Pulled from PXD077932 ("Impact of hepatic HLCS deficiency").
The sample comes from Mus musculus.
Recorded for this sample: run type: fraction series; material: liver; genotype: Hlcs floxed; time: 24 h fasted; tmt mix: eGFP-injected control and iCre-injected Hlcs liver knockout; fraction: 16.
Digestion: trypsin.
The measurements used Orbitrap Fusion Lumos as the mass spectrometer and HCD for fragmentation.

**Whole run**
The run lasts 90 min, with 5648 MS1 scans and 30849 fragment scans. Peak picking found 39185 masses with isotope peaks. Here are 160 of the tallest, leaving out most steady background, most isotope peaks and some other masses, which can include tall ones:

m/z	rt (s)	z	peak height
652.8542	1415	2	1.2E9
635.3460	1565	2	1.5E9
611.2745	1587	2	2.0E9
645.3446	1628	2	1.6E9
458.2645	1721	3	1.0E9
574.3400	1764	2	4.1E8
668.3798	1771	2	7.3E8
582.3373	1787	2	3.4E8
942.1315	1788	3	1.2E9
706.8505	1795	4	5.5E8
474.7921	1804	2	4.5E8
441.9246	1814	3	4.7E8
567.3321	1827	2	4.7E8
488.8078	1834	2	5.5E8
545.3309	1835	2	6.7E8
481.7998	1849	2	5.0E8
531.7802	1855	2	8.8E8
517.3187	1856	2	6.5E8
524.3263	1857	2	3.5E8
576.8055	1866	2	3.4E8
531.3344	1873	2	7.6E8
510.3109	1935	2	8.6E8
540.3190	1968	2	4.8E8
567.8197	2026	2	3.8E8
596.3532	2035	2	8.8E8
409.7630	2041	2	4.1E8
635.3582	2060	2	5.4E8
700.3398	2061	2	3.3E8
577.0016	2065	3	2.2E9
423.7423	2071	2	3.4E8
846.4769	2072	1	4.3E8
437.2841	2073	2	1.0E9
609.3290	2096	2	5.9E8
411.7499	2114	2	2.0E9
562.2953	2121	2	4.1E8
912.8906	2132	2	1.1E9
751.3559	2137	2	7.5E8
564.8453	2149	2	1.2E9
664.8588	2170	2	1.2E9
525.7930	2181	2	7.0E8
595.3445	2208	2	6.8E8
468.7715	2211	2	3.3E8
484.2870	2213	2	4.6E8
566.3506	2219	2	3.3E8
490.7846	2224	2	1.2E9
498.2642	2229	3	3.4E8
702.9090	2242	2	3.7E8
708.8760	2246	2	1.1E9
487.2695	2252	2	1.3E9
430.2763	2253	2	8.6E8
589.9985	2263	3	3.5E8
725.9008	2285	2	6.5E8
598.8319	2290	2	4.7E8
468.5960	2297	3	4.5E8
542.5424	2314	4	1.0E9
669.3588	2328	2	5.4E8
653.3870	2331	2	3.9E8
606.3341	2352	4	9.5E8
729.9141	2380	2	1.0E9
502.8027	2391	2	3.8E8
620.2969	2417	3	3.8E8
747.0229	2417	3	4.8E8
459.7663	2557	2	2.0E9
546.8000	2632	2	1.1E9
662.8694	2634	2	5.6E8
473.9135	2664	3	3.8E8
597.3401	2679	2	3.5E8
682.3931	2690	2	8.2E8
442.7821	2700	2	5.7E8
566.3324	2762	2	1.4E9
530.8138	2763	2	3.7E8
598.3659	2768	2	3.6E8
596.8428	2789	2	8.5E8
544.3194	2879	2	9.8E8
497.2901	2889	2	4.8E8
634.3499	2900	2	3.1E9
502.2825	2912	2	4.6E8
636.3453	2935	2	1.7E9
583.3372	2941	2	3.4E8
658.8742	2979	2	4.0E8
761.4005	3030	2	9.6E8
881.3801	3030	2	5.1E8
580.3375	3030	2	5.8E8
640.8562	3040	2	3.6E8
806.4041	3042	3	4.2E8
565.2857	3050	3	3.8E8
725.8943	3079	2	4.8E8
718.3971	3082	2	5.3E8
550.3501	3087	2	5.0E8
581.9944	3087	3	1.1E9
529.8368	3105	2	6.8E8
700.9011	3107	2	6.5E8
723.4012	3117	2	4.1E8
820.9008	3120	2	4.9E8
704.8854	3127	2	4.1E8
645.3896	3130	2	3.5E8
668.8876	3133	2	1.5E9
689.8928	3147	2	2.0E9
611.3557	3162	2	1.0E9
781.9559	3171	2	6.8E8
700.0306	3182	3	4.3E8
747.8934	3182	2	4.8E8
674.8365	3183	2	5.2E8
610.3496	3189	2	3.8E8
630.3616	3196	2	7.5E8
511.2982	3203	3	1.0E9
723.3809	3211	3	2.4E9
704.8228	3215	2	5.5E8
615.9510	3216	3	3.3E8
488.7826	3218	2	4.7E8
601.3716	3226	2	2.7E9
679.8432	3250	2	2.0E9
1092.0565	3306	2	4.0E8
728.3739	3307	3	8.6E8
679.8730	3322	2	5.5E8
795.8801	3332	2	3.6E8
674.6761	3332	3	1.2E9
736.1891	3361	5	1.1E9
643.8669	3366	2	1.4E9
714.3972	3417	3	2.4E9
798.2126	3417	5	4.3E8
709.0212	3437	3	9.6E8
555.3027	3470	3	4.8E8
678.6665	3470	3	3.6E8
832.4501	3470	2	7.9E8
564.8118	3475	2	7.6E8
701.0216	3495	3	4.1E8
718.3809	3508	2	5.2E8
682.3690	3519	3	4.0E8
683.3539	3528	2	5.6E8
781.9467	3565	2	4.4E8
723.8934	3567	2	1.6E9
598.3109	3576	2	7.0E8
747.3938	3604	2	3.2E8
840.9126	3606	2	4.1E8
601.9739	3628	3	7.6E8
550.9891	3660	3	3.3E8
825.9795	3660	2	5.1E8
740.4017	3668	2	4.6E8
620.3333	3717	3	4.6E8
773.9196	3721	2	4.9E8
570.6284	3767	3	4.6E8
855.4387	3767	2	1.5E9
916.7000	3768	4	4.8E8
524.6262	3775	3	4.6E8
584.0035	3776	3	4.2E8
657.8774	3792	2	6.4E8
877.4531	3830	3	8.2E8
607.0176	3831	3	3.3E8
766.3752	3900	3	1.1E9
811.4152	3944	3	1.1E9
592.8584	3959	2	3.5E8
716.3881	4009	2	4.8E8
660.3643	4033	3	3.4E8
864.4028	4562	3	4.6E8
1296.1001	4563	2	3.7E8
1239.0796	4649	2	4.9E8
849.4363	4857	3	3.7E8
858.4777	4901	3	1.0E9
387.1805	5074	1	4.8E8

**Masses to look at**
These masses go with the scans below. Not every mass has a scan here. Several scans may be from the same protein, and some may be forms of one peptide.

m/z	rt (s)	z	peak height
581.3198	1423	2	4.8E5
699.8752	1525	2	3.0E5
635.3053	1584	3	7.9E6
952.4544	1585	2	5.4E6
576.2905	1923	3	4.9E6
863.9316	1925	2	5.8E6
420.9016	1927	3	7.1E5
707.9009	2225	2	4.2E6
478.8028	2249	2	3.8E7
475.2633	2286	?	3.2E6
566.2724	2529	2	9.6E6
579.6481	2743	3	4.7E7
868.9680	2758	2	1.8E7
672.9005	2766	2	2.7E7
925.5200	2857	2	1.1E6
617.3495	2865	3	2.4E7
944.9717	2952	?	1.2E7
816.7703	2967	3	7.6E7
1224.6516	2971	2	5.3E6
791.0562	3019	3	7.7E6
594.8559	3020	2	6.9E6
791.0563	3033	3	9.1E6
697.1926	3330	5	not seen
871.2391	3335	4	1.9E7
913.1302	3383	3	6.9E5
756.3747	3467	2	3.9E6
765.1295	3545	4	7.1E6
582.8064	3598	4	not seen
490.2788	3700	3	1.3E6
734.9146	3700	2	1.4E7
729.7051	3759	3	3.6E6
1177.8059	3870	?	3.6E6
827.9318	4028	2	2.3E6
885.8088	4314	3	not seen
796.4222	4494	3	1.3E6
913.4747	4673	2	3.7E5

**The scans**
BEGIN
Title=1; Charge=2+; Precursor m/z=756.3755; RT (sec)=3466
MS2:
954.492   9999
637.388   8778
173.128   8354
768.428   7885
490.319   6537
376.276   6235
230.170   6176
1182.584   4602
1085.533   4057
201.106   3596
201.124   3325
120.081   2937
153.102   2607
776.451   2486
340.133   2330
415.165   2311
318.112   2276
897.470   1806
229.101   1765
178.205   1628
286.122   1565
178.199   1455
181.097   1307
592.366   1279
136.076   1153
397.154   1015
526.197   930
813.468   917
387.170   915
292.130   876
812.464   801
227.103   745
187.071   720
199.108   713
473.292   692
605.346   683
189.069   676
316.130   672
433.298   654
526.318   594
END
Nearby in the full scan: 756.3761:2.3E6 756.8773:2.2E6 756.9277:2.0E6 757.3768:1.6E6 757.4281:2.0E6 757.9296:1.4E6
Top hit: TVEPMGEMFNK(+229.16) (prob. 99%)
From: Apolipoprotein A-IV (Apoa4, P06728)
Identified fragments: 954.492: y6, 637.388: y3, 173.128: a2, 768.428: y4, 490.319: y2, 376.276: y1, 230.170: cleaved tag, 1182.584: y8, 1085.533: y7, 201.106: int(PM-CO), 201.124: b2, 120.081: immonium F, 415.165: int(EPMG), 318.112: int(MGE), 897.470: y5, 229.101: int(PM), 286.122: int(PMG), 227.103: int(EP), 187.071: int(GE), 199.108: int(EP-CO), 473.292: y2-NH3, 189.069: int(MG)

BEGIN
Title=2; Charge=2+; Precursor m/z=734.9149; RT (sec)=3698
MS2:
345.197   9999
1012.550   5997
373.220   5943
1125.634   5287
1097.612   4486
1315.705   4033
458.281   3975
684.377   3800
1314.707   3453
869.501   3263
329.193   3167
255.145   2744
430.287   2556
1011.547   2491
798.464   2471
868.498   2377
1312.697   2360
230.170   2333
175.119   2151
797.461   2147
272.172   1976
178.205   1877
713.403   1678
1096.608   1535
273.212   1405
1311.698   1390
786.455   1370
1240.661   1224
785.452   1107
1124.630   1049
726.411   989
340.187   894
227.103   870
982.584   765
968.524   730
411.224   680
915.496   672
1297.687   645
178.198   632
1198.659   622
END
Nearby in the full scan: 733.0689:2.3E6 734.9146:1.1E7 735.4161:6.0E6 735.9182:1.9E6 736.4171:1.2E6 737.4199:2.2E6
Top hit: (+229.16)-DLPELALDTPR (prob. 99%)
From: Programmed cell death protein 4 (Pdcd4, Q61823)
Identified fragments: 345.197: b1, 373.220: y3, 458.281: b2, 684.377: b4, 255.145: y2-NH3, 430.287: a2, 1011.547: y9, 868.498: b6, 230.170: cleaved tag, 175.119: y1, 797.461: b5, 272.172: y2, 1096.608: b8, 785.452: y7, 1124.630: y10, 340.187: int(LPE), 227.103: int(PE), 411.224: int(PELA)

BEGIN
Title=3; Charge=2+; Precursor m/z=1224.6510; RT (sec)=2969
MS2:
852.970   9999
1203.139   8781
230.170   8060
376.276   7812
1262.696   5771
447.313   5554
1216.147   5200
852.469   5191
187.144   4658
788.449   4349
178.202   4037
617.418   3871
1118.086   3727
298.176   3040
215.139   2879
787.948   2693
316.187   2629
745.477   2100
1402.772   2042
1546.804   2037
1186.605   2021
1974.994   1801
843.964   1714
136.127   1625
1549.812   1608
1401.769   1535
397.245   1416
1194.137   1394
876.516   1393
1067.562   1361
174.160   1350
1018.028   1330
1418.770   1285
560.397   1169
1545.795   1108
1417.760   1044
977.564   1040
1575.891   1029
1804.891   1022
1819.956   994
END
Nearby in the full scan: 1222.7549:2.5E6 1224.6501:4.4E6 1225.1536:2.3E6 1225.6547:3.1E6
Top hit: TITVSQDEGVRPSTTMQGLAK(+229.16) (prob. 99%)
From: 3-ketoacyl-CoA thiolase A, peroxisomal (Acaa1a, Q921H8) (or a close relative)
Identified fragments: 852.970: y14(2+) M+1, 230.170: cleaved tag, 376.276: y1, 1262.696: y10, 447.313: y2, 1216.147: precursor-NH3(2+), 852.469: y14(2+), 187.144: a2, 788.449: y13(2+) M+1, 617.418: y4, 298.176: b3-H2O, 215.139: b2, 787.948: y13(2+), 316.187: b3, 745.477: y5, 1402.772: y11-NH3 M+1, 1186.605: b11, 843.964: y14-NH3(2+), 1401.769: y11-NH3, 397.245: b4-H2O, 876.516: y6, 560.397: y3, 977.564: y7

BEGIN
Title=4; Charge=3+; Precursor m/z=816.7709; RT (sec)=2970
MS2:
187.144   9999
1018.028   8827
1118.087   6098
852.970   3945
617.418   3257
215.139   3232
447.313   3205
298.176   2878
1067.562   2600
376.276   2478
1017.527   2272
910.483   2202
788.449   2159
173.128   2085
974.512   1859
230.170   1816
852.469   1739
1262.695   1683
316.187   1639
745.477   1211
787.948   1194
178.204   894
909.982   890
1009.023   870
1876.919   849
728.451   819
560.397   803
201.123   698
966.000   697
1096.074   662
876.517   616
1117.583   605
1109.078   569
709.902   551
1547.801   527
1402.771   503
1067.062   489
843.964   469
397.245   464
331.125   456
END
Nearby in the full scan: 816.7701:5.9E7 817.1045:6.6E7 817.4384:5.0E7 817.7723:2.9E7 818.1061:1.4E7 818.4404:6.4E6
The same neutral mass as scan 3, in a different charge state and at about the same time. The peaks in common include that scan's y2, y3, y4, y5, y6, y10, y13(2+) and y14(2+).
Top hit: TITVSQDEGVRPSTTMQGLAK(+229.16) (prob. 99%)
From: 3-ketoacyl-CoA thiolase A, peroxisomal (Acaa1a, Q921H8) (or a close relative)
Identified fragments: 187.144: a2, 617.418: y4, 215.139: b2, 447.313: y2, 298.176: b3-H2O, 376.276: y1, 1017.527: y17(2+), 788.449: y13(2+) M+1, 173.128: int(TV-CO), 230.170: cleaved tag, 852.469: y14(2+), 1262.695: y10, 316.187: b3, 745.477: y5, 787.948: y13(2+), 909.982: y15(2+), 1009.023: y17-NH3(2+), 728.451: y5-NH3, 560.397: y3, 201.123: int(TV), 876.517: y6, 1117.583: y19(2+), 1109.078: y19-NH3(2+), 709.902: y11(2+), 1067.062: y18(2+), 397.245: b4-H2O, 331.125: int(SQD)

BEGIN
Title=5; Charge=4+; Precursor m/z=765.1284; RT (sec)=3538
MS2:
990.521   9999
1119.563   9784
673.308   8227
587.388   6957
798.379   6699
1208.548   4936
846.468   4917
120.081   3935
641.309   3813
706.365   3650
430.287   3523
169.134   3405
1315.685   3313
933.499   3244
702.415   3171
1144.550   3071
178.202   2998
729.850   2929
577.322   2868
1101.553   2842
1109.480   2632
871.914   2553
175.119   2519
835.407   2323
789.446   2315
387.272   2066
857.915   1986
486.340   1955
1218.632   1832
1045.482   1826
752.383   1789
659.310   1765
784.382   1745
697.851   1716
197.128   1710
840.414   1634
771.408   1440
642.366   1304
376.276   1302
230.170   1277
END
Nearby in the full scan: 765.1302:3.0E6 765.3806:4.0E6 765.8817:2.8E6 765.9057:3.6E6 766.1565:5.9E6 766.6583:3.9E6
Top hit: (+229.16)-SIM(+15.99)EEC(+57.02)GGVHIHFPVEGSGSDTVVIR (prob. 99%)
From: Vigilin (Hdlbp, Q8VDJ3)
Identified fragments: 990.521: y10, 1119.563: y11, 673.308: b10(2+), 587.388: y5, 798.379: b12(2+), 1208.548: b9, 846.468: y8, 120.081: immonium F, 706.365: b4, 430.287: b2, 169.134: int(PV-CO), 1315.685: y13, 933.499: y9, 702.415: y6, 1144.550: b9-CH4SO, 729.850: b11(2+), 577.322: b3, 1101.553: y11-H2O, 1109.480: b8, 871.914: b13(2+), 175.119: y1, 835.407: b5, 789.446: y7, 387.272: y3, 486.340: y4, 1218.632: y12, 1045.482: b8-CH4SO, 197.128: int(PV), 771.408: b5-CH4SO, 642.366: b4-CH4SO, 230.170: cleaved tag

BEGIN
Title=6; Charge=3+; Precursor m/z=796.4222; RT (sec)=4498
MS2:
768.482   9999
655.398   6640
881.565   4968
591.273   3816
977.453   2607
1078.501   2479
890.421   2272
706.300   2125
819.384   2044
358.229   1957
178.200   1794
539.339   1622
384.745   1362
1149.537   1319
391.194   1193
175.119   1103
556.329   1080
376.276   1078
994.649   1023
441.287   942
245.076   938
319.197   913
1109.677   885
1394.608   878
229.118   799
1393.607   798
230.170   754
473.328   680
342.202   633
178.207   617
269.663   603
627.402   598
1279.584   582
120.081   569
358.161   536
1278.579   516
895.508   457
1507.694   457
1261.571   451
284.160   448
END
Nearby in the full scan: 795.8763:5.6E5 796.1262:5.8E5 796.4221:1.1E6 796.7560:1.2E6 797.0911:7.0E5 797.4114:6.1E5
Top hit: (+229.16)-QPTVLILDEATSALDAESER (prob. 99%)
From: Mitochondrial potassium channel ATP-binding subunit (Abcb8, Q9CXJ4)
Identified fragments: 768.482: b5, 655.398: b4, 881.565: b6, 591.273: y5, 977.453: y9, 1078.501: y10, 890.421: y8, 706.300: y6, 819.384: y7, 358.229: b1, 1149.537: y11, 391.194: y3, 175.119: y1, 556.329: b3, 994.649: b7, 245.076: int(DE), 1109.677: b8, 1394.608: y13 M+1, 229.118: int(LD), 1393.607: y13, 230.170: cleaved tag, 342.202: int(ILD), 627.402: a4, 1279.584: y12 M+1, 358.161: int(LDE), 1278.579: y12

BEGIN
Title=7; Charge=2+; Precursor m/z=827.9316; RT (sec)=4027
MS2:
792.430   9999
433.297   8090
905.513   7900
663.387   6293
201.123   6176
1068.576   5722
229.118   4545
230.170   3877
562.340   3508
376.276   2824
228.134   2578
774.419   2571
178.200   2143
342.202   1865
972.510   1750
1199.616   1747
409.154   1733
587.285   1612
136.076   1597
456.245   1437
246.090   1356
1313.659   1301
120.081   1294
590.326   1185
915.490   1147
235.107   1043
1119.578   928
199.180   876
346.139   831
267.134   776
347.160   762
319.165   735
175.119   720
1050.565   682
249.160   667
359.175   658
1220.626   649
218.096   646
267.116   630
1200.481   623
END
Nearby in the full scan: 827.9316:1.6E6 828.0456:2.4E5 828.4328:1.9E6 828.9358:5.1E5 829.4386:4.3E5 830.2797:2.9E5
Top hit: DLLNMYIETEGK(+229.16) (prob. 99%)
From: Heat shock protein 105 kDa (Hsph1, Q61699)
Identified fragments: 792.430: y5, 433.297: y2, 905.513: y6, 663.387: y4, 201.123: a2, 1068.576: y7, 229.118: b2, 230.170: cleaved tag, 562.340: y3, 376.276: y1, 228.134: int(LN), 774.419: y5-H2O, 342.202: b3, 1199.616: y8, 409.154: int(NMY), 587.285: b5, 136.076: immonium Y, 456.245: b4, 246.090: int(NM), 1313.659: y9, 1050.565: y7-H2O, 359.175: int(LNM), 218.096: int(NM-CO)

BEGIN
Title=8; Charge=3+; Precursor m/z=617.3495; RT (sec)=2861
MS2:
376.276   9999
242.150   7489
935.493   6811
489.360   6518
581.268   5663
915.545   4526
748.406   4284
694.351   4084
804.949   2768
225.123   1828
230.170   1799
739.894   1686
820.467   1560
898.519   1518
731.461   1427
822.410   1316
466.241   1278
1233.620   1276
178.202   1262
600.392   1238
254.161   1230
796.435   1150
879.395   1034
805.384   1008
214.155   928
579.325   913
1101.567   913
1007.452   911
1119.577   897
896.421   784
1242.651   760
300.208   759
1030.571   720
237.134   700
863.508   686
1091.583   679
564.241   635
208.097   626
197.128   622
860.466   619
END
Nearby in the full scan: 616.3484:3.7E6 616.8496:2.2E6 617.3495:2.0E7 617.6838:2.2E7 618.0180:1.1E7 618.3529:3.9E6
Top hit: IQIPRPDDPSNQIK(+229.16) (prob. 99%)
From: Vigilin (Hdlbp, Q8VDJ3)
Identified fragments: 376.276: y1, 242.150: b2, 935.493: b8, 489.360: y2, 581.268: int(PRPDD), 915.545: y6, 748.406: y11(2+), 804.949: y12(2+), 225.123: b2-NH3, 230.170: cleaved tag, 739.894: y11-NH3(2+), 820.467: b7, 898.519: y6-NH3, 731.461: y4, 466.241: int(PRPD), 1233.620: b11, 600.392: y3-NH3, 254.161: int(PR), 796.435: y12-NH3(2+), 214.155: a2, 1101.567: b10-H2O, 1119.577: b10, 1242.651: y9, 1030.571: y7, 1091.583: a10, 860.466: y13-NH3(2+)

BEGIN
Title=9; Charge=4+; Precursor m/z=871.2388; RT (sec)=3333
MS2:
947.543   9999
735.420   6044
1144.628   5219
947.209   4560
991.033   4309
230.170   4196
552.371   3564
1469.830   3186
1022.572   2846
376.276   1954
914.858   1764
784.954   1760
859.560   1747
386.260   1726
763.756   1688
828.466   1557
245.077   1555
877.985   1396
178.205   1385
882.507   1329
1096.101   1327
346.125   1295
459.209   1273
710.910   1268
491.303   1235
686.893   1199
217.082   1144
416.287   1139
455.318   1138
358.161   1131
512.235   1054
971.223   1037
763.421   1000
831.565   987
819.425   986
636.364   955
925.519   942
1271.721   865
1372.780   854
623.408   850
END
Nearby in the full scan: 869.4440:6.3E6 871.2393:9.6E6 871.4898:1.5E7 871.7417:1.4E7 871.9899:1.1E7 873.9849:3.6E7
Top hit: LTDELAPPK(+229.16)PPLPEGEVPPPRPPPPEEK(+229.16) (prob. 99%)
From: Vinculin (Vcl, Q64727)
Identified fragments: 947.543: y22(3+) M+1, 735.420: y11(2+), 1144.628: y19(2+), 947.209: y22(3+), 991.033: y16(2+), 230.170: cleaved tag, 552.371: int(PPK(+229.16)), 1469.830: y11, 1022.572: y7, 376.276: y1, 914.858: y21(3+), 784.954: y12(2+), 859.560: int(PPK(+229.16)PPL), 763.756: y19(3+) M+1, 828.466: y5, 245.077: int(DE), 877.985: y14(2+), 882.507: y20(3+), 1096.101: y18(2+), 346.125: int(TDE), 459.209: b4, 686.893: y10(2+), 217.082: int(TD), 455.318: int(PK(+229.16)), 358.161: int(DEL), 512.235: int(PEGEV), 763.421: y19(3+), 819.425: b8-H2O, 925.519: y6, 1372.780: y10, 623.408: int(APPK(+229.16))

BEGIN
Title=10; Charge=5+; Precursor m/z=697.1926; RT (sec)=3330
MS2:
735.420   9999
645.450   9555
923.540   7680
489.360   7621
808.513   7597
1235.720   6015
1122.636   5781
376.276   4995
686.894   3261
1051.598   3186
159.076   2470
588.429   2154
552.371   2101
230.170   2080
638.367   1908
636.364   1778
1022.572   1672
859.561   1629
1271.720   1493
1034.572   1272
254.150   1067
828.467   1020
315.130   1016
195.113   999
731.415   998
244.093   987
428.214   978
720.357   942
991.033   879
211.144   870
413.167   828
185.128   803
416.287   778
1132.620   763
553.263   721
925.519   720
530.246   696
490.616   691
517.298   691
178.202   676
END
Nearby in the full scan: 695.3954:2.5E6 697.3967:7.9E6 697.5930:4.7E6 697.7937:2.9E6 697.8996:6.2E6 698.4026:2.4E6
The same neutral mass as scan 9, in a different charge state and at about the same time. Recurring here: scan 9's y1, y5, y6, y7, y10(2+), y11(2+) and y16(2+).
Top hit: LTDELAPPK(+229.16)PPLPEGEVPPPRPPPPEEK(+229.16) (prob. 90%)
From: Vinculin (Vcl, Q64727)
Identified fragments: 735.420: y11(2+), 376.276: y1, 686.894: y10(2+), 1051.598: y25(3+), 552.371: int(PPK(+229.16)), 230.170: cleaved tag, 638.367: y9(2+), 1022.572: y7, 859.561: int(PPK(+229.16)PPL), 828.467: y5, 731.415: y4, 991.033: y16(2+), 413.167: int(PEGE), 925.519: y6, 490.616: y11(3+)

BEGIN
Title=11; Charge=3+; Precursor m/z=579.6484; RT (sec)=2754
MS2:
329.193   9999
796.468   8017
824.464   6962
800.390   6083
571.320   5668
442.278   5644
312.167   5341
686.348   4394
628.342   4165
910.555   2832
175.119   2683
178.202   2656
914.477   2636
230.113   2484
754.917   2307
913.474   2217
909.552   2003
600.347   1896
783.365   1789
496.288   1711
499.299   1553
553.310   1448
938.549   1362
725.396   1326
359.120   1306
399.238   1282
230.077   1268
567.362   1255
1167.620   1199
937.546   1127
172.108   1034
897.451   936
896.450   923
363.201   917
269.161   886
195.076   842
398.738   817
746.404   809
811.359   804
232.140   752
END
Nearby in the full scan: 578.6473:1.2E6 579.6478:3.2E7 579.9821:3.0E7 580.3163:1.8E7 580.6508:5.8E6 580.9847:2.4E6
Top hit: TQLREPVLNDELPGR (prob. 99%)
From: Flavin-containing monooxygenase 1 (Fmo1, P50285)
Identified fragments: 329.193: y3, 796.468: a7, 824.464: b7, 800.390: y7, 571.320: y5, 442.278: y4, 312.167: y3-NH3, 686.348: y6, 628.342: b5, 175.119: y1, 230.113: b2, 913.474: y8, 909.552: a8, 600.347: a5, 783.365: y7-NH3, 496.288: int(LREP), 499.299: b4, 553.310: y5-H2O, 725.396: b6, 359.120: int(NDE), 399.238: int(LRE), 230.077: int(ND), 937.546: b8, 897.451: y8-NH3 M+1, 896.450: y8-NH3, 363.201: b6(2+), 232.140: y2

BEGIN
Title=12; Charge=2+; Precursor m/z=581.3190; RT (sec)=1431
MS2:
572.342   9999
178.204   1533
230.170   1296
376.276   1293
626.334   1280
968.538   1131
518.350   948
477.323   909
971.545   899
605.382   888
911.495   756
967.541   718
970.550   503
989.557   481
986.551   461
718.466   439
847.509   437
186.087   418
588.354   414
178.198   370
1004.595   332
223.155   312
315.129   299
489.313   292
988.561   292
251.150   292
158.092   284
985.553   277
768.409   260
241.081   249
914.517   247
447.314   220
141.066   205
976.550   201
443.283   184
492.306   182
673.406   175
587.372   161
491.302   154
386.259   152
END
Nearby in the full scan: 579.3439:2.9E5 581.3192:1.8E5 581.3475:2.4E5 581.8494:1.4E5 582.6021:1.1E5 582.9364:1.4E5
Top hit: NAEELQTK(+229.16) (prob. 99%)
From: Apolipoprotein A-IV (Apoa4, P06728)
Identified fragments: 230.170: cleaved tag, 376.276: y1, 477.323: y2, 605.382: y3, 718.466: y4, 847.509: y5, 186.087: b2, 588.354: y3-NH3, 315.129: b3, 158.092: a2, 976.550: y6, 587.372: y3-H2O

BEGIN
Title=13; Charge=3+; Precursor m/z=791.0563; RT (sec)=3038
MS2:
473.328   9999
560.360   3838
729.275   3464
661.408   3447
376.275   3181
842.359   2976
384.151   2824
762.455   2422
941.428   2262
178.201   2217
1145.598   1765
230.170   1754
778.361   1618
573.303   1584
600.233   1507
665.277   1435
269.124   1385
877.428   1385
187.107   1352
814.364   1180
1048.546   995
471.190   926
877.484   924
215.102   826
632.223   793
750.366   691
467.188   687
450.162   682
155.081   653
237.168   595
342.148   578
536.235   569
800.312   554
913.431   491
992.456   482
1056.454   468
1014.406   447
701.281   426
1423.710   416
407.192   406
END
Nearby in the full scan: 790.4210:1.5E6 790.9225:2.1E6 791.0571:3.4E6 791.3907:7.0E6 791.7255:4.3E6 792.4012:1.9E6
Top hit: DVAPPM(+15.99)EEEIVPGNDTTSPK(+229.16) (prob. 90%)
From: Microtubule-associated protein 4 (Map4, P27546)
Identified fragments: 473.328: y2, 560.360: y3, 729.275: int(PPM(+15.99)EEE), 661.408: y4, 376.275: y1, 384.151: int(PGND), 762.455: y5, 1145.598: y9, 230.170: cleaved tag, 573.303: y9(2+), 600.233: int(PPM(+15.99)EE), 269.124: int(PGN), 187.107: a2, 1048.546: y8, 471.190: int(PPM(+15.99)E), 877.484: y6, 215.102: b2, 632.223: int(PM(+15.99)EEE), 155.081: int(PG), 237.168: y2(2+), 342.148: int(PPM(+15.99)), 1014.406: b9

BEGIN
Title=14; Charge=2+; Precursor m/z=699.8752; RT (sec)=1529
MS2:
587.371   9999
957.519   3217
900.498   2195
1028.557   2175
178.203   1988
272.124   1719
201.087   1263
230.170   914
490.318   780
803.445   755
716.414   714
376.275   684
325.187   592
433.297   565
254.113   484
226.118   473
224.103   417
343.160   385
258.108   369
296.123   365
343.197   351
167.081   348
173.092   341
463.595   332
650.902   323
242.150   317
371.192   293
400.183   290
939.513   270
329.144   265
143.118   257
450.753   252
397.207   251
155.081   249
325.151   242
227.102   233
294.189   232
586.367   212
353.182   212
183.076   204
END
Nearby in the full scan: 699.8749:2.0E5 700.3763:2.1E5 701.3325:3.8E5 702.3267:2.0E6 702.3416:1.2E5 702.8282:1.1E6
Top hit: EAAVAGPSEPGGK(+229.16) (prob. 99%)
From: G patch domain-containing protein 8 (Gpatch8, A2A6A1)
Identified fragments: 587.371: y4, 957.519: y8, 900.498: y7, 1028.557: y9, 272.124: b3, 201.087: b2, 230.170: cleaved tag, 490.318: y3, 803.445: y6, 716.414: y5, 376.275: y1, 325.187: int(VAGP), 433.297: y2, 254.113: b3-H2O, 226.118: int(AGP), 343.197: a4, 173.092: a2, 242.150: int(AAV), 371.192: b4, 939.513: y8-H2O, 450.753: y7(2+), 155.081: int(GP), 227.102: int(EP), 353.182: b4-H2O, 183.076: b2-H2O

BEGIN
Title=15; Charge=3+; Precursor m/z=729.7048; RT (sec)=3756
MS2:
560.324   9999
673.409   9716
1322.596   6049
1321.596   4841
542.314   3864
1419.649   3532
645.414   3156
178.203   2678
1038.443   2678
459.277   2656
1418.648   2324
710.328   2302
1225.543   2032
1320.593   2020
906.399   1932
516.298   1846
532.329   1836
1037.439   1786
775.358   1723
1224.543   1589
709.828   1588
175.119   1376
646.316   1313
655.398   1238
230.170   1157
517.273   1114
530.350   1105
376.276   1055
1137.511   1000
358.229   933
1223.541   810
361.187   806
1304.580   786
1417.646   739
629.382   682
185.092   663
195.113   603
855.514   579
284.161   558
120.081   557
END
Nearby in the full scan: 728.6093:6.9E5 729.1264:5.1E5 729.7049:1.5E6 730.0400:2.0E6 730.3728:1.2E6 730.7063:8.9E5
Top hit: (+229.16)-GATTLPPPSVMMEEVNER (prob. 99%)
From: Flavin-containing monooxygenase 1 (Fmo1, P50285)
Identified fragments: 560.324: b4, 673.409: b5, 542.314: b4-H2O, 645.414: a5, 459.277: b3, 1320.593: y11, 906.399: y7, 532.329: a4, 1037.439: y8, 775.358: y6, 175.119: y1, 646.316: y5, 655.398: b5-H2O, 230.170: cleaved tag, 517.273: y4, 358.229: b2, 1223.541: y10, 1417.646: y12, 185.092: int(PS), 195.113: int(PP), 284.161: int(PSV)

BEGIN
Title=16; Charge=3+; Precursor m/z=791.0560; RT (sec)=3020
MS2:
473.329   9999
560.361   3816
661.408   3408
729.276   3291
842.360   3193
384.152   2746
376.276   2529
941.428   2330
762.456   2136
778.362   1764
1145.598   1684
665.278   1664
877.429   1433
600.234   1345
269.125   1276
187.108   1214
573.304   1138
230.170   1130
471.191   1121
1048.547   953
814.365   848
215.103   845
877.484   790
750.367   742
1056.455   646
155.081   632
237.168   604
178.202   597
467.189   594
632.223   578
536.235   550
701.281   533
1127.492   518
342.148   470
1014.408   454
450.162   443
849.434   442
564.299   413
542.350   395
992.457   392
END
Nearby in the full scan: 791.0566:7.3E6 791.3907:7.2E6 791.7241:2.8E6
The same precursor as scan 13 and at about the same time. Shared peaks include that scan's y2(2+), y3, y4, y5, y6, y8, y9 and y9(2+).
Top hit: DVAPPM(+15.99)EEEIVPGNDTTSPK(+229.16) (prob. 90%)
From: Microtubule-associated protein 4 (Map4, P27546)
Identified fragments: 473.329: y2, 560.361: y3, 661.408: y4, 729.276: int(PPM(+15.99)EEE), 384.152: int(PGND), 376.276: y1, 762.456: y5, 1145.598: y9, 600.234: int(PPM(+15.99)EE), 269.125: int(PGN), 187.108: a2, 573.304: y9(2+), 230.170: cleaved tag, 471.191: int(PPM(+15.99)E), 1048.547: y8, 215.103: b2, 877.484: y6, 155.081: int(PG), 237.168: y2(2+), 632.223: int(PM(+15.99)EEE), 1127.492: b10, 342.148: int(PPM(+15.99)), 1014.408: b9, 564.299: y9-H2O(2+), 542.350: y3-H2O

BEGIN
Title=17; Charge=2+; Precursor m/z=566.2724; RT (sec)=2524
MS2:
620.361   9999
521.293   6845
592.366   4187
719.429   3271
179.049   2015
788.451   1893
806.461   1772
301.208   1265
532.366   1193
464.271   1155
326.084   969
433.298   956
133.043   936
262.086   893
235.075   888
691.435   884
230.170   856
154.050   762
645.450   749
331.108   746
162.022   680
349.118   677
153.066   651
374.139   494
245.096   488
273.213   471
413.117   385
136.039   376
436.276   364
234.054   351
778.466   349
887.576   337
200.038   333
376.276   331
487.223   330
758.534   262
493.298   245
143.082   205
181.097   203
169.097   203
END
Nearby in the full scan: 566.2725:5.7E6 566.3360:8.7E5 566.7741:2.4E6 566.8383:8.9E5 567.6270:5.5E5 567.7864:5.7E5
Top hit: (+229.16)-AYGVVSM(+15.99)C(+57.02) (prob. 99%)
From: 3-ketoacyl-CoA thiolase A, peroxisomal (Acaa1a, Q921H8) (or a close relative)
Identified fragments: 620.361: b4, 521.293: b3, 592.366: a4, 719.429: b5, 179.049: y1, 788.451: b6-H2O, 806.461: b6, 301.208: b1, 464.271: b2, 326.084: y2, 133.043: immonium C(cam), 262.086: y2-CH4SO, 235.075: int(SM(+15.99)), 691.435: a5, 230.170: cleaved tag, 349.118: y3-CH4SO, 273.213: a1, 413.117: y3, 436.276: a2, 778.466: a6, 493.298: a3

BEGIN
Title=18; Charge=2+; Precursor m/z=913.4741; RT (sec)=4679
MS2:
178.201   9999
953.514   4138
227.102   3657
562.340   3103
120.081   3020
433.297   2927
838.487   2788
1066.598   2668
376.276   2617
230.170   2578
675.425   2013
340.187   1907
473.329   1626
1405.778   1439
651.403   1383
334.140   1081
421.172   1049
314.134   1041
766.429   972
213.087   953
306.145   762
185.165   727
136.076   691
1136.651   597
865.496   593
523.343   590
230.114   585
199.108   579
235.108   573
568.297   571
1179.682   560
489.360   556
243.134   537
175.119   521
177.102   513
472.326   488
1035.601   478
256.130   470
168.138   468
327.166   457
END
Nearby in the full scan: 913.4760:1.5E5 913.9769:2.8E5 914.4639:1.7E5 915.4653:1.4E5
Top hit: (+42.01)-SGFSPELIDYLEGK(+229.16) (prob. 99%)
From: General transcription factor IIIC, polypeptide 3 (Gtf3c3, Q3TMP1)
Identified fragments: 953.514: y6, 227.102: int(PE), 562.340: y3, 120.081: immonium F, 433.297: y2, 838.487: y5, 1066.598: y7, 376.276: y1, 230.170: cleaved tag, 675.425: y4, 340.187: int(PEL), 1405.778: y10, 334.140: b3, 421.172: b4, 314.134: int(SPE), 306.145: a3, 136.076: immonium Y, 199.108: int(PE-CO), 235.108: int(FS), 568.297: int(PELID), 1179.682: y8, 243.134: int(EL)

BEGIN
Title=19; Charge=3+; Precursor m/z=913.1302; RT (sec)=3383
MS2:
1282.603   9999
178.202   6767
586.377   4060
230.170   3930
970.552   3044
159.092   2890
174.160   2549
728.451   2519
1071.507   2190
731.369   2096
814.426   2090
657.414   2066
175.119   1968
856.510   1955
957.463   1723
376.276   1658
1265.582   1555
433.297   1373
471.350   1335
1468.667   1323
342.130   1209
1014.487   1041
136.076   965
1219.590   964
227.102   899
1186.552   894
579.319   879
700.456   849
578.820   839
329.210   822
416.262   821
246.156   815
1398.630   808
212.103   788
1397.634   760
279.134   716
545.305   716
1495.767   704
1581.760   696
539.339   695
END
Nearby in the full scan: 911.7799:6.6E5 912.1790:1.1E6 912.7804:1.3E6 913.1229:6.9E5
Top hit: K(+229.16)IDAAQNWLADPNGGPEGEEQIR (prob. 95%)
From: Vinculin (Vcl, Q64727)
Identified fragments: 1282.603: y12, 586.377: b3, 230.170: cleaved tag, 970.552: b7, 159.092: immonium W, 728.451: b5, 1071.507: y10, 731.369: y6, 657.414: b4, 175.119: y1, 856.510: b6, 957.463: y8, 1265.582: y12-NH3, 471.350: b2, 1468.667: y14, 1014.487: y9, 227.102: int(PE), 579.319: b8(2+) M+1, 700.456: a5, 578.820: b8(2+), 329.210: b4(2+), 416.262: y3, 1398.630: y13 M+1, 212.103: int(PN), 1397.634: y13, 545.305: y4, 1581.760: y15

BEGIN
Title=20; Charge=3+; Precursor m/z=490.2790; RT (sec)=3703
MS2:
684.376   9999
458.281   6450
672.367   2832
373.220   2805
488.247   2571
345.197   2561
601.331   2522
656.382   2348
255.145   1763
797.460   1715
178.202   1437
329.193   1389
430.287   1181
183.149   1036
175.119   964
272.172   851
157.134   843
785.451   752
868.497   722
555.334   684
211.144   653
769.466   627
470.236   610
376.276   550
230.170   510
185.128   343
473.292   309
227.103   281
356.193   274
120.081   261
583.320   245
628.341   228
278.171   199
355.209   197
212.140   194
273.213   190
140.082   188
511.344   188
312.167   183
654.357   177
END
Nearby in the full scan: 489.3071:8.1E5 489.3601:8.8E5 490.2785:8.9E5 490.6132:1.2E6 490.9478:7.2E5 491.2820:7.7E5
The same neutral mass as scan 2, in a different charge state and at about the same time. The peaks in common include that scan's b2, b4, b5, b6, y1, y2, y3 and y7.
Top hit: (+229.16)-DLPELALDTPR (prob. 99%)
From: Programmed cell death protein 4 (Pdcd4, Q61823)
Identified fragments: 684.376: b4, 458.281: b2, 672.367: y6, 373.220: y3, 488.247: y4, 345.197: b1, 601.331: y5, 656.382: a4, 255.145: y2-NH3, 797.460: b5, 430.287: a2, 183.149: int(LP-CO), 175.119: y1, 272.172: y2, 157.134: int(LA-CO), 785.451: y7, 868.497: b6, 555.334: b3, 211.144: int(LP), 769.466: a5, 470.236: y4-H2O, 230.170: cleaved tag, 185.128: int(LA), 227.103: int(PE), 356.193: y3-NH3, 583.320: y5-H2O, 355.209: y3-H2O, 654.357: y6-H2O

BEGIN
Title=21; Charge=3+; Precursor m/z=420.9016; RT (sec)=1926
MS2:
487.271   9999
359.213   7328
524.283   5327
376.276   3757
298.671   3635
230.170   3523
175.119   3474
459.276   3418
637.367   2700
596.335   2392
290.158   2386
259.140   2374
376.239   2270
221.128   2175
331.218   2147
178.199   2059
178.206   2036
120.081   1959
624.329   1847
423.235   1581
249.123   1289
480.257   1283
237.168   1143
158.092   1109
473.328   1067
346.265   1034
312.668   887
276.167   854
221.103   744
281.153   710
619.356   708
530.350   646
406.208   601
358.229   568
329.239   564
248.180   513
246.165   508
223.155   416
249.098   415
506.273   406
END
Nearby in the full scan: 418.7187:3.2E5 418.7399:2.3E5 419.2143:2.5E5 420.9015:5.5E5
Top hit: (+229.16)-EQHLTFTR (prob. 99%)
From: Ankyrin-3 (Ank3, G5E8K5)
Identified fragments: 487.271: b2, 359.213: b1, 524.283: y4, 230.170: cleaved tag, 175.119: y1, 459.276: a2, 637.367: y5, 596.335: a3, 259.140: y2-NH3, 221.128: int(TF-CO), 331.218: a1, 120.081: immonium F, 624.329: b3, 423.235: y3, 249.123: int(TF), 480.257: int(QHLT), 158.092: y1-NH3, 312.668: b3(2+), 276.167: y2, 619.356: y5-H2O, 406.208: y3-NH3, 506.273: y4-H2O

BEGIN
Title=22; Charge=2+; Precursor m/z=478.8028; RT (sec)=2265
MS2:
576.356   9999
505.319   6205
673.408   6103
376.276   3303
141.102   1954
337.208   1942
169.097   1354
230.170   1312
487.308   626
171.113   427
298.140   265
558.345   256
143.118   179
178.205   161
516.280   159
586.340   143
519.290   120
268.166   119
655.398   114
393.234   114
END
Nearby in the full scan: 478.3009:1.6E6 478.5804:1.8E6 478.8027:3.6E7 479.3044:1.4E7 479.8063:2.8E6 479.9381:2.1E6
Top hit: LGIPAEK(+229.16) (prob. 99%)
From: 3-ketoacyl-CoA thiolase A, peroxisomal (Acaa1a, Q921H8) (or a close relative)
Identified fragments: 576.356: y3, 505.319: y2, 673.408: y4, 376.276: y1, 141.102: int(PA-CO), 337.208: y4(2+), 169.097: int(PA), 230.170: cleaved tag, 487.308: y2-H2O, 171.113: b2, 298.140: int(PAE), 558.345: y3-H2O, 143.118: a2, 268.166: int(GIP), 655.398: y4-H2O

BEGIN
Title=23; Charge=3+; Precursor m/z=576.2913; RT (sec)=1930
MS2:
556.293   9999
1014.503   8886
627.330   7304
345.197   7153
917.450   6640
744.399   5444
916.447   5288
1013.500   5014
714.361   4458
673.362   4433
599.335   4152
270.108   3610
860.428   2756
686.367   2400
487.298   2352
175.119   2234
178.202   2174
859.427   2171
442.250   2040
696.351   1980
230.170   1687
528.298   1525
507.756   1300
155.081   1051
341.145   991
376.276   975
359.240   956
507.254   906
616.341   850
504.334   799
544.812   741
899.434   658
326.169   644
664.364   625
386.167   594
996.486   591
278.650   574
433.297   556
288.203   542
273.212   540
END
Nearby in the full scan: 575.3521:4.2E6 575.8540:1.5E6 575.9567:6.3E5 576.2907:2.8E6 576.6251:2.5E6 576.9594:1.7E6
Top hit: (+229.16)-DPNASPGDAGEQAIR (prob. 99%)
From: Vinculin (Vcl, Q64727)
Identified fragments: 556.293: b3, 627.330: b4, 345.197: b1, 744.399: y7, 916.447: y9, 1013.500: y10, 714.361: b5, 673.362: y6, 599.335: a4, 270.108: int(PGD), 686.367: a5, 487.298: y4, 175.119: y1, 859.427: y8, 442.250: b2, 696.351: b5-H2O, 230.170: cleaved tag, 528.298: a3, 155.081: int(PG), 341.145: int(PGDA), 359.240: y3, 507.254: y10(2+), 616.341: y5, 386.167: int(AGEQ), 288.203: y2

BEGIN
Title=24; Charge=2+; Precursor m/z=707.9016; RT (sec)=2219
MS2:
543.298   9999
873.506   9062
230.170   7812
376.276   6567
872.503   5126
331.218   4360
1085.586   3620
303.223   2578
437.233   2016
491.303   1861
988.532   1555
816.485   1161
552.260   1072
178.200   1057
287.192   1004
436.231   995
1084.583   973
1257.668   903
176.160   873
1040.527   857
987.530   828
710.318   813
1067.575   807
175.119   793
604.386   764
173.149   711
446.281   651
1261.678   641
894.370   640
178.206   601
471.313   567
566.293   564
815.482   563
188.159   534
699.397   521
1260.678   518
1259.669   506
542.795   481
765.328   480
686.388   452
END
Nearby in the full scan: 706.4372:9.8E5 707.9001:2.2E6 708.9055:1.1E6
Top hit: (+229.16)-TPN(+0.98)GPNIDK(+229.16) (prob. 99%)
From: Heat shock protein 105 kDa (Hsph1, Q61699)
Identified fragments: 543.298: b3, 230.170: cleaved tag, 376.276: y1, 872.503: y6, 331.218: b1, 303.223: a1, 491.303: y2, 1084.583: y8, 987.530: y7, 604.386: y3, 815.482: y5, 542.795: y8(2+)

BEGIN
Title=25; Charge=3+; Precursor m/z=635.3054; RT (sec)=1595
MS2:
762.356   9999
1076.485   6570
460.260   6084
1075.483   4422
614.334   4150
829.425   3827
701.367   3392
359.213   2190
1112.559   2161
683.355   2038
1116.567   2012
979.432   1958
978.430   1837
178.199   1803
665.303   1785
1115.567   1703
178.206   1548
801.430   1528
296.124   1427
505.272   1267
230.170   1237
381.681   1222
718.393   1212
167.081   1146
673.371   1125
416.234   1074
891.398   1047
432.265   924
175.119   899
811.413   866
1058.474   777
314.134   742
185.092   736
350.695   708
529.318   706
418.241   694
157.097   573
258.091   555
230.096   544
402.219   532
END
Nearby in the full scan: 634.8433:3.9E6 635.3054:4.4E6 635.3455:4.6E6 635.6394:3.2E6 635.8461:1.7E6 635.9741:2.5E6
Top hit: (+229.16)-ETPGSQPSEPC(+57.02)SGVSR (prob. 99%)
From: Microtubule-associated protein 4 (Map4, P27546)
Identified fragments: 762.356: y7, 460.260: b2, 1075.483: y10, 614.334: b4, 829.425: b6, 701.367: b5, 359.213: b1, 683.355: b5-H2O, 979.432: y9 M+1, 978.430: y9, 665.303: y6, 801.430: a6, 296.124: int(PSE-H2O), 505.272: y5, 230.170: cleaved tag, 381.681: y7(2+), 167.081: int(PS-H2O), 673.371: a5, 891.398: y8, 432.265: a2, 175.119: y1, 811.413: b6-H2O, 314.134: int(PSE), 185.092: int(PS), 529.318: a3, 418.241: y4, 157.097: int(GV), 258.091: int(PC(+57.02)), 230.096: int(PC(+57.02)-CO)

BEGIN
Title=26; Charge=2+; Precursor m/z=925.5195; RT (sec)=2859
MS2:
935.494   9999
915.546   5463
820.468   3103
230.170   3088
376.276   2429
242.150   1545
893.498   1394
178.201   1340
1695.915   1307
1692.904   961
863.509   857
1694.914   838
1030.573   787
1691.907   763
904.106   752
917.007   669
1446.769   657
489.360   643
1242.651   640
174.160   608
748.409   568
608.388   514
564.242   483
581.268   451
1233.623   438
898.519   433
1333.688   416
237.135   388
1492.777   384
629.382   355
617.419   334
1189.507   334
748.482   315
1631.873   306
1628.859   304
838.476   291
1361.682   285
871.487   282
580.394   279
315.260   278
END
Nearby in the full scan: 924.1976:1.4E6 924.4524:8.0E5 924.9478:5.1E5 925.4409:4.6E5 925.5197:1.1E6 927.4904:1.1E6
Same neutral mass as scan 8, at another charge and at about the same time. The peaks in common include scan 8's b8, b11, y1, y2, y6, y7, y9 and y11(2+).
Top hit: IQIPRPDDPSNQIK(+229.16) (prob. 99%)
From: Vigilin (Hdlbp, Q8VDJ3)
Identified fragments: 935.494: b8, 915.546: y6, 820.468: b7, 230.170: cleaved tag, 376.276: y1, 242.150: b2, 1030.573: y7, 917.007: precursor-NH3(2+), 489.360: y2, 1242.651: y9, 748.409: y11(2+), 608.388: b5, 581.268: int(PRPDD), 1233.623: b11, 898.519: y6-NH3, 1333.688: a12, 617.419: y3, 1361.682: b12, 580.394: a5

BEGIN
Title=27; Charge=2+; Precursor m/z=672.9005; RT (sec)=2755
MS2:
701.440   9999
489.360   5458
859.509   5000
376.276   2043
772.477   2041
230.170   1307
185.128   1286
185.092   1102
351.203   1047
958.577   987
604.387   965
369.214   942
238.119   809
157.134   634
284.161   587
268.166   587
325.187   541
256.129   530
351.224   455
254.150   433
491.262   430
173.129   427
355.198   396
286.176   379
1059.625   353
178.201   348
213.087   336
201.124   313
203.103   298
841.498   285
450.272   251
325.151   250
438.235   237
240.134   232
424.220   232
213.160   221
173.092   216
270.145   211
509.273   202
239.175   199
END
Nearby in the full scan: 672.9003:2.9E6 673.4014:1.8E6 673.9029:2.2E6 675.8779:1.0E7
Top hit: LATTVSAPDLK(+229.16) (prob. 99%)
From: Microtubule-associated protein 4 (Map4, P27546)
Identified fragments: 701.440: y4, 489.360: y2, 859.509: y6, 376.276: y1, 772.477: y5, 230.170: cleaved tag, 185.128: b2, 185.092: int(PD-CO), 958.577: y7, 604.387: y3, 369.214: b4-H2O, 238.119: int(SAP-H2O), 157.134: a2, 268.166: b3-H2O, 256.129: int(SAP), 173.129: int(TV-CO), 355.198: int(VSAP), 286.176: b3, 1059.625: y8, 213.087: int(PD), 201.124: int(TV), 203.103: int(TT), 841.498: y6-H2O, 173.092: int(AT)

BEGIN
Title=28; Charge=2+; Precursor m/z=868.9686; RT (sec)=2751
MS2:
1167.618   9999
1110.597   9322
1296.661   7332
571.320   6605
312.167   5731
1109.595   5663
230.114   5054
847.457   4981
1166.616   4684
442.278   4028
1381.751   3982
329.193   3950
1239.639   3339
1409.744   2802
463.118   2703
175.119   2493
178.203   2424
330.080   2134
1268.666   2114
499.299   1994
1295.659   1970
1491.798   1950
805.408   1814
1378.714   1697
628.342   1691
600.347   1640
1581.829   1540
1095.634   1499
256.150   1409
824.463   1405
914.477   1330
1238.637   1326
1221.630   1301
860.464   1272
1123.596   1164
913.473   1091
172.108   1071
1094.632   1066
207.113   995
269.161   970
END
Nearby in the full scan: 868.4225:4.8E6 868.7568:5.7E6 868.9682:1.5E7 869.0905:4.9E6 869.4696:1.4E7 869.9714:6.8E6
The same neutral mass as scan 11, in a different charge state and at about the same time. Shared peaks include that scan's b4, b5, b7, y1, y3, y4, y5 and y8.
Top hit: TQLREPVLNDELPGR (prob. 99%)
From: Flavin-containing monooxygenase 1 (Fmo1, P50285)
Identified fragments: 571.320: y5, 312.167: y3-NH3, 1109.595: y10, 230.114: b2, 1166.616: b10, 442.278: y4, 329.193: y3, 175.119: y1, 499.299: b4, 1295.659: b11, 628.342: b5, 600.347: a5, 824.463: b7, 1238.637: y11, 913.473: y8

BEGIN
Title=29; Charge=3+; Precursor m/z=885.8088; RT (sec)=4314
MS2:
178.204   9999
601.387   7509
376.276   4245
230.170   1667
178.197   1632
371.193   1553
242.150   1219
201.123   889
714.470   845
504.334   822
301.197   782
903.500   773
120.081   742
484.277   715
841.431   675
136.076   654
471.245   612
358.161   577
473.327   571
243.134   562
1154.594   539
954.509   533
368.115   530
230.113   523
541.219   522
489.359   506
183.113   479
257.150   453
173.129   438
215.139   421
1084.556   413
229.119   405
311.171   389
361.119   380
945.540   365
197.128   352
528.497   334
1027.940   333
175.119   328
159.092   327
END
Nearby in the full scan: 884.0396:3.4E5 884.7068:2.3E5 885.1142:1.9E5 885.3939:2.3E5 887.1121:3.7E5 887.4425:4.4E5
Top hit: IQEIIEDLEAQVTVEC(+57.02)AIPQK(+229.16) (prob. 99%)
From: Vigilin (Hdlbp, Q8VDJ3)
Identified fragments: 601.387: y3, 376.276: y1, 230.170: cleaved tag, 371.193: b3, 242.150: b2, 201.123: int(VT), 714.470: y4, 504.334: y2, 301.197: y3(2+), 484.277: b4, 841.431: b7, 471.245: int(IIED), 358.161: int(IED), 243.134: int(EI), 1154.594: b10, 954.509: b8, 183.113: int(VT-H2O), 173.129: int(VT-CO), 215.139: int(EI-CO), 229.119: int(DL), 361.119: int(EC(+57.02)A), 945.540: y6

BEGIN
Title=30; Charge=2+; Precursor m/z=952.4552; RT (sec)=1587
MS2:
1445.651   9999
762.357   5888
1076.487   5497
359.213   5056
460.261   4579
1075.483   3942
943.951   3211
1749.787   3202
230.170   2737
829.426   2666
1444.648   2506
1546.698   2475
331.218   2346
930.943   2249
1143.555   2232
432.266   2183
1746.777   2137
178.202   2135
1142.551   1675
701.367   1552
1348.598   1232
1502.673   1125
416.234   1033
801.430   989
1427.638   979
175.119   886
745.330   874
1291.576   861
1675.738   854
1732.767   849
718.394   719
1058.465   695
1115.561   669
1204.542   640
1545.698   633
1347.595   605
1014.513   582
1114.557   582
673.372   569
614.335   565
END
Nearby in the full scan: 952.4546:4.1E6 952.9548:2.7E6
Same neutral mass as scan 25, at another charge and at about the same time. Shared peaks include scan 25's b1, b2, b4, b5, b6, y1, y7 and y10.
Top hit: (+229.16)-ETPGSQPSEPC(+57.02)SGVSR (prob. 99%)
From: Microtubule-associated protein 4 (Map4, P27546)
Identified fragments: 762.357: y7, 359.213: b1, 460.261: b2, 1075.483: y10, 230.170: cleaved tag, 829.426: b6, 1444.648: y14, 331.218: a1, 1143.555: b9 M+1, 432.266: a2, 1142.551: b9, 701.367: b5, 801.430: a6, 175.119: y1, 745.330: y7-NH3, 1058.465: y10-NH3, 1115.561: a9 M+1, 1545.698: y15, 1347.595: y13, 1114.557: a9, 673.372: a5, 614.335: b4

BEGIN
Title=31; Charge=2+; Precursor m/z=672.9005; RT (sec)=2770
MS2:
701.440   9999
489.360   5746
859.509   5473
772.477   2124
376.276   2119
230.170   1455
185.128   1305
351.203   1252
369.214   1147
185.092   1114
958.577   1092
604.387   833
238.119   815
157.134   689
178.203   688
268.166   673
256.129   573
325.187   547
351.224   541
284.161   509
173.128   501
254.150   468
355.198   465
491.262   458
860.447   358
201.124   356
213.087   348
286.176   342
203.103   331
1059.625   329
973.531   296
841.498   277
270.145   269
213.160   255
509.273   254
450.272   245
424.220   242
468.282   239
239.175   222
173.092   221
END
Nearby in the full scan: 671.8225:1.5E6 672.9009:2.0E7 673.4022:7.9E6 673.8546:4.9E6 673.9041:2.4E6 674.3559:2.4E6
Same precursor as scan 27 and at about the same time. Shared peaks include scan 27's y1, y2, y3, y4, y5, y6, y7 and y8.
Top hit: LATTVSAPDLK(+229.16) (prob. 99%)
From: Microtubule-associated protein 4 (Map4, P27546)
Identified fragments: 701.440: y4, 489.360: y2, 859.509: y6, 772.477: y5, 376.276: y1, 230.170: cleaved tag, 185.128: b2, 369.214: b4-H2O, 185.092: int(PD-CO), 958.577: y7, 604.387: y3, 238.119: int(SAP-H2O), 157.134: a2, 268.166: b3-H2O, 256.129: int(SAP), 173.128: int(TV-CO), 355.198: int(VSAP), 201.124: int(TV), 213.087: int(PD), 286.176: b3, 203.103: int(TT), 1059.625: y8, 841.498: y6-H2O, 468.282: b5-H2O, 173.092: int(AT)

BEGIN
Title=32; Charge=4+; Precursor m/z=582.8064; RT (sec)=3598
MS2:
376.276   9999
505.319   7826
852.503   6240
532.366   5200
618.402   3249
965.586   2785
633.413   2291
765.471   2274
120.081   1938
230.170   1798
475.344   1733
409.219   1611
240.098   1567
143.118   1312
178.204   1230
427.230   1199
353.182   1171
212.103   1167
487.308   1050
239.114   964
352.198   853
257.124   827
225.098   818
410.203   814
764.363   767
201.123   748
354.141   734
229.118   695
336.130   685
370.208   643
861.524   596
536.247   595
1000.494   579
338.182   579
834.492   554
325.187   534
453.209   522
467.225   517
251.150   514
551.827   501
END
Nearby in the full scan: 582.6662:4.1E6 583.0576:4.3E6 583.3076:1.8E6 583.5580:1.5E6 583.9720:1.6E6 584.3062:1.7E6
Top hit: QQLGPNSGEVESHLSFLEK(+229.16) (prob. 99%)
From: Apolipoprotein A-IV (Apoa4, P06728)
Identified fragments: 376.276: y1, 505.319: y2, 852.503: y5, 618.402: y3, 965.586: y6, 765.471: y4, 120.081: immonium F, 230.170: cleaved tag, 409.219: b4-H2O, 240.098: b2-NH3, 427.230: b4, 353.182: b3-NH3, 212.103: int(PN), 487.308: y2-H2O, 239.114: b2-H2O, 352.198: b3-H2O, 257.124: b2, 225.098: int(SH), 410.203: b4-NH3, 764.363: b8-H2O, 201.123: int(LS), 354.141: int(ESH), 229.118: int(EV), 336.130: int(ESH-H2O), 370.208: b3, 338.182: int(SHL), 834.492: y5-H2O, 453.209: int(VESH), 467.225: int(ESHL), 251.150: int(HL), 551.827: y7(2+)

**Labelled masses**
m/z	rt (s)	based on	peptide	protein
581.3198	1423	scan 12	NAEELQTK(+229.16)	Apoa4
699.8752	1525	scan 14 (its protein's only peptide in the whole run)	EAAVAGPSEPGGK(+229.16)	Gpatch8 (rests on one peptide)
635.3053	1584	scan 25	(+229.16)-ETPGSQPSEPC(+57.02)SGVSR	Map4
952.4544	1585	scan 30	(+229.16)-ETPGSQPSEPC(+57.02)SGVSR	Map4
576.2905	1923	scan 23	(+229.16)-DPNASPGDAGEQAIR	Vcl
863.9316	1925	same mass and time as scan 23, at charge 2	(+229.16)-DPNASPGDAGEQAIR	Vcl
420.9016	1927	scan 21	(+229.16)-EQHLTFTR	Ank3
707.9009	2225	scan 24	(+229.16)-TPN(+0.98)GPNIDK(+229.16)	Hsph1
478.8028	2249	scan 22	LGIPAEK(+229.16)	Acaa1a (or a close relative)
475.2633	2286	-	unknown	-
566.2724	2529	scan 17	(+229.16)-AYGVVSM(+15.99)C(+57.02)	Acaa1a (or a close relative)
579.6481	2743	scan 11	TQLREPVLNDELPGR	Fmo1
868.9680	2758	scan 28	TQLREPVLNDELPGR	Fmo1
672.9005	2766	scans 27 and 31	LATTVSAPDLK(+229.16)	Map4
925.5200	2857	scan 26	IQIPRPDDPSNQIK(+229.16)	Hdlbp
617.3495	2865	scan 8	IQIPRPDDPSNQIK(+229.16)	Hdlbp
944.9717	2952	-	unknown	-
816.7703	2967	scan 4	TITVSQDEGVRPSTTMQGLAK(+229.16)	Acaa1a (or a close relative)
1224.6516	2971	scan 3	TITVSQDEGVRPSTTMQGLAK(+229.16)	Acaa1a (or a close relative)
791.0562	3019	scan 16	DVAPPM(+15.99)EEEIVPGNDTTSPK(+229.16)	Map4
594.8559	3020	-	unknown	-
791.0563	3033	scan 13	DVAPPM(+15.99)EEEIVPGNDTTSPK(+229.16)	Map4
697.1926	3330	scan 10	LTDELAPPK(+229.16)PPLPEGEVPPPRPPPPEEK(+229.16)	Vcl
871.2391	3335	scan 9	LTDELAPPK(+229.16)PPLPEGEVPPPRPPPPEEK(+229.16)	Vcl
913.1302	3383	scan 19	K(+229.16)IDAAQNWLADPNGGPEGEEQIR	Vcl
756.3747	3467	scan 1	TVEPMGEMFNK(+229.16)	Apoa4
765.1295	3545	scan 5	(+229.16)-SIM(+15.99)EEC(+57.02)GGVHIHFPVEGSGSDTVVIR	Hdlbp
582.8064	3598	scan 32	QQLGPNSGEVESHLSFLEK(+229.16)	Apoa4
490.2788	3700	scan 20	(+229.16)-DLPELALDTPR	Pdcd4
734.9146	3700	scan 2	(+229.16)-DLPELALDTPR	Pdcd4
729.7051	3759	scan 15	(+229.16)-GATTLPPPSVMMEEVNER	Fmo1
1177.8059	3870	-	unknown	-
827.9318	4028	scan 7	DLLNMYIETEGK(+229.16)	Hsph1
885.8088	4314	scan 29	IQEIIEDLEAQVTVEC(+57.02)AIPQK(+229.16)	Hdlbp
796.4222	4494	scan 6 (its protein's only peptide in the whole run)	(+229.16)-QPTVLILDEATSALDAESER	Abcb8 (rests on one peptide)
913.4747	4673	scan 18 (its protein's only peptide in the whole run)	(+42.01)-SGFSPELIDYLEGK(+229.16)	Gtf3c3 (rests on one peptide)

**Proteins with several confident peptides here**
- Scans 1, 12 and 32: 3 peptides of Apolipoprotein A-IV (Apoa4, P06728). These scans cover residues 248-255, 306-316 and 327-345 of its 395 residues.
- Scans 3, 4, 17 and 22: 3 peptides of 3-ketoacyl-CoA thiolase A, peroxisomal (Acaa1a, Q921H8). These scans cover residues 239-259, 359-365 and 401-408 of its 424 residues. Each could also come from a close relative.
- Scans 5, 8, 26 and 29: 3 peptides of Vigilin (Hdlbp, Q8VDJ3). These scans cover residues 184-197, 678-703 and 863-883 of its 1268 residues.
- Scans 7 and 24: 2 peptides of Heat shock protein 105 kDa (Hsph1, Q61699). These scans cover residues 610-621 and 816-824 of its 858 residues.
- Scans 9, 10, 19 and 23: 3 peptides of Vinculin (Vcl, Q64727). These scans cover residues 286-300, 387-409 and 854-881 of its 1066 residues.
- Scans 11, 15 and 28: 2 peptides of Flavin-containing monooxygenase 1 (Fmo1, P50285). These scans cover residues 277-291 and 395-412 of its 532 residues.
- Scans 13, 16, 25, 27, 30 and 31: 3 peptides of Microtubule-associated protein 4 (Map4, P27546). These scans cover residues 328-347, 626-641 and 896-906 of its 1125 residues.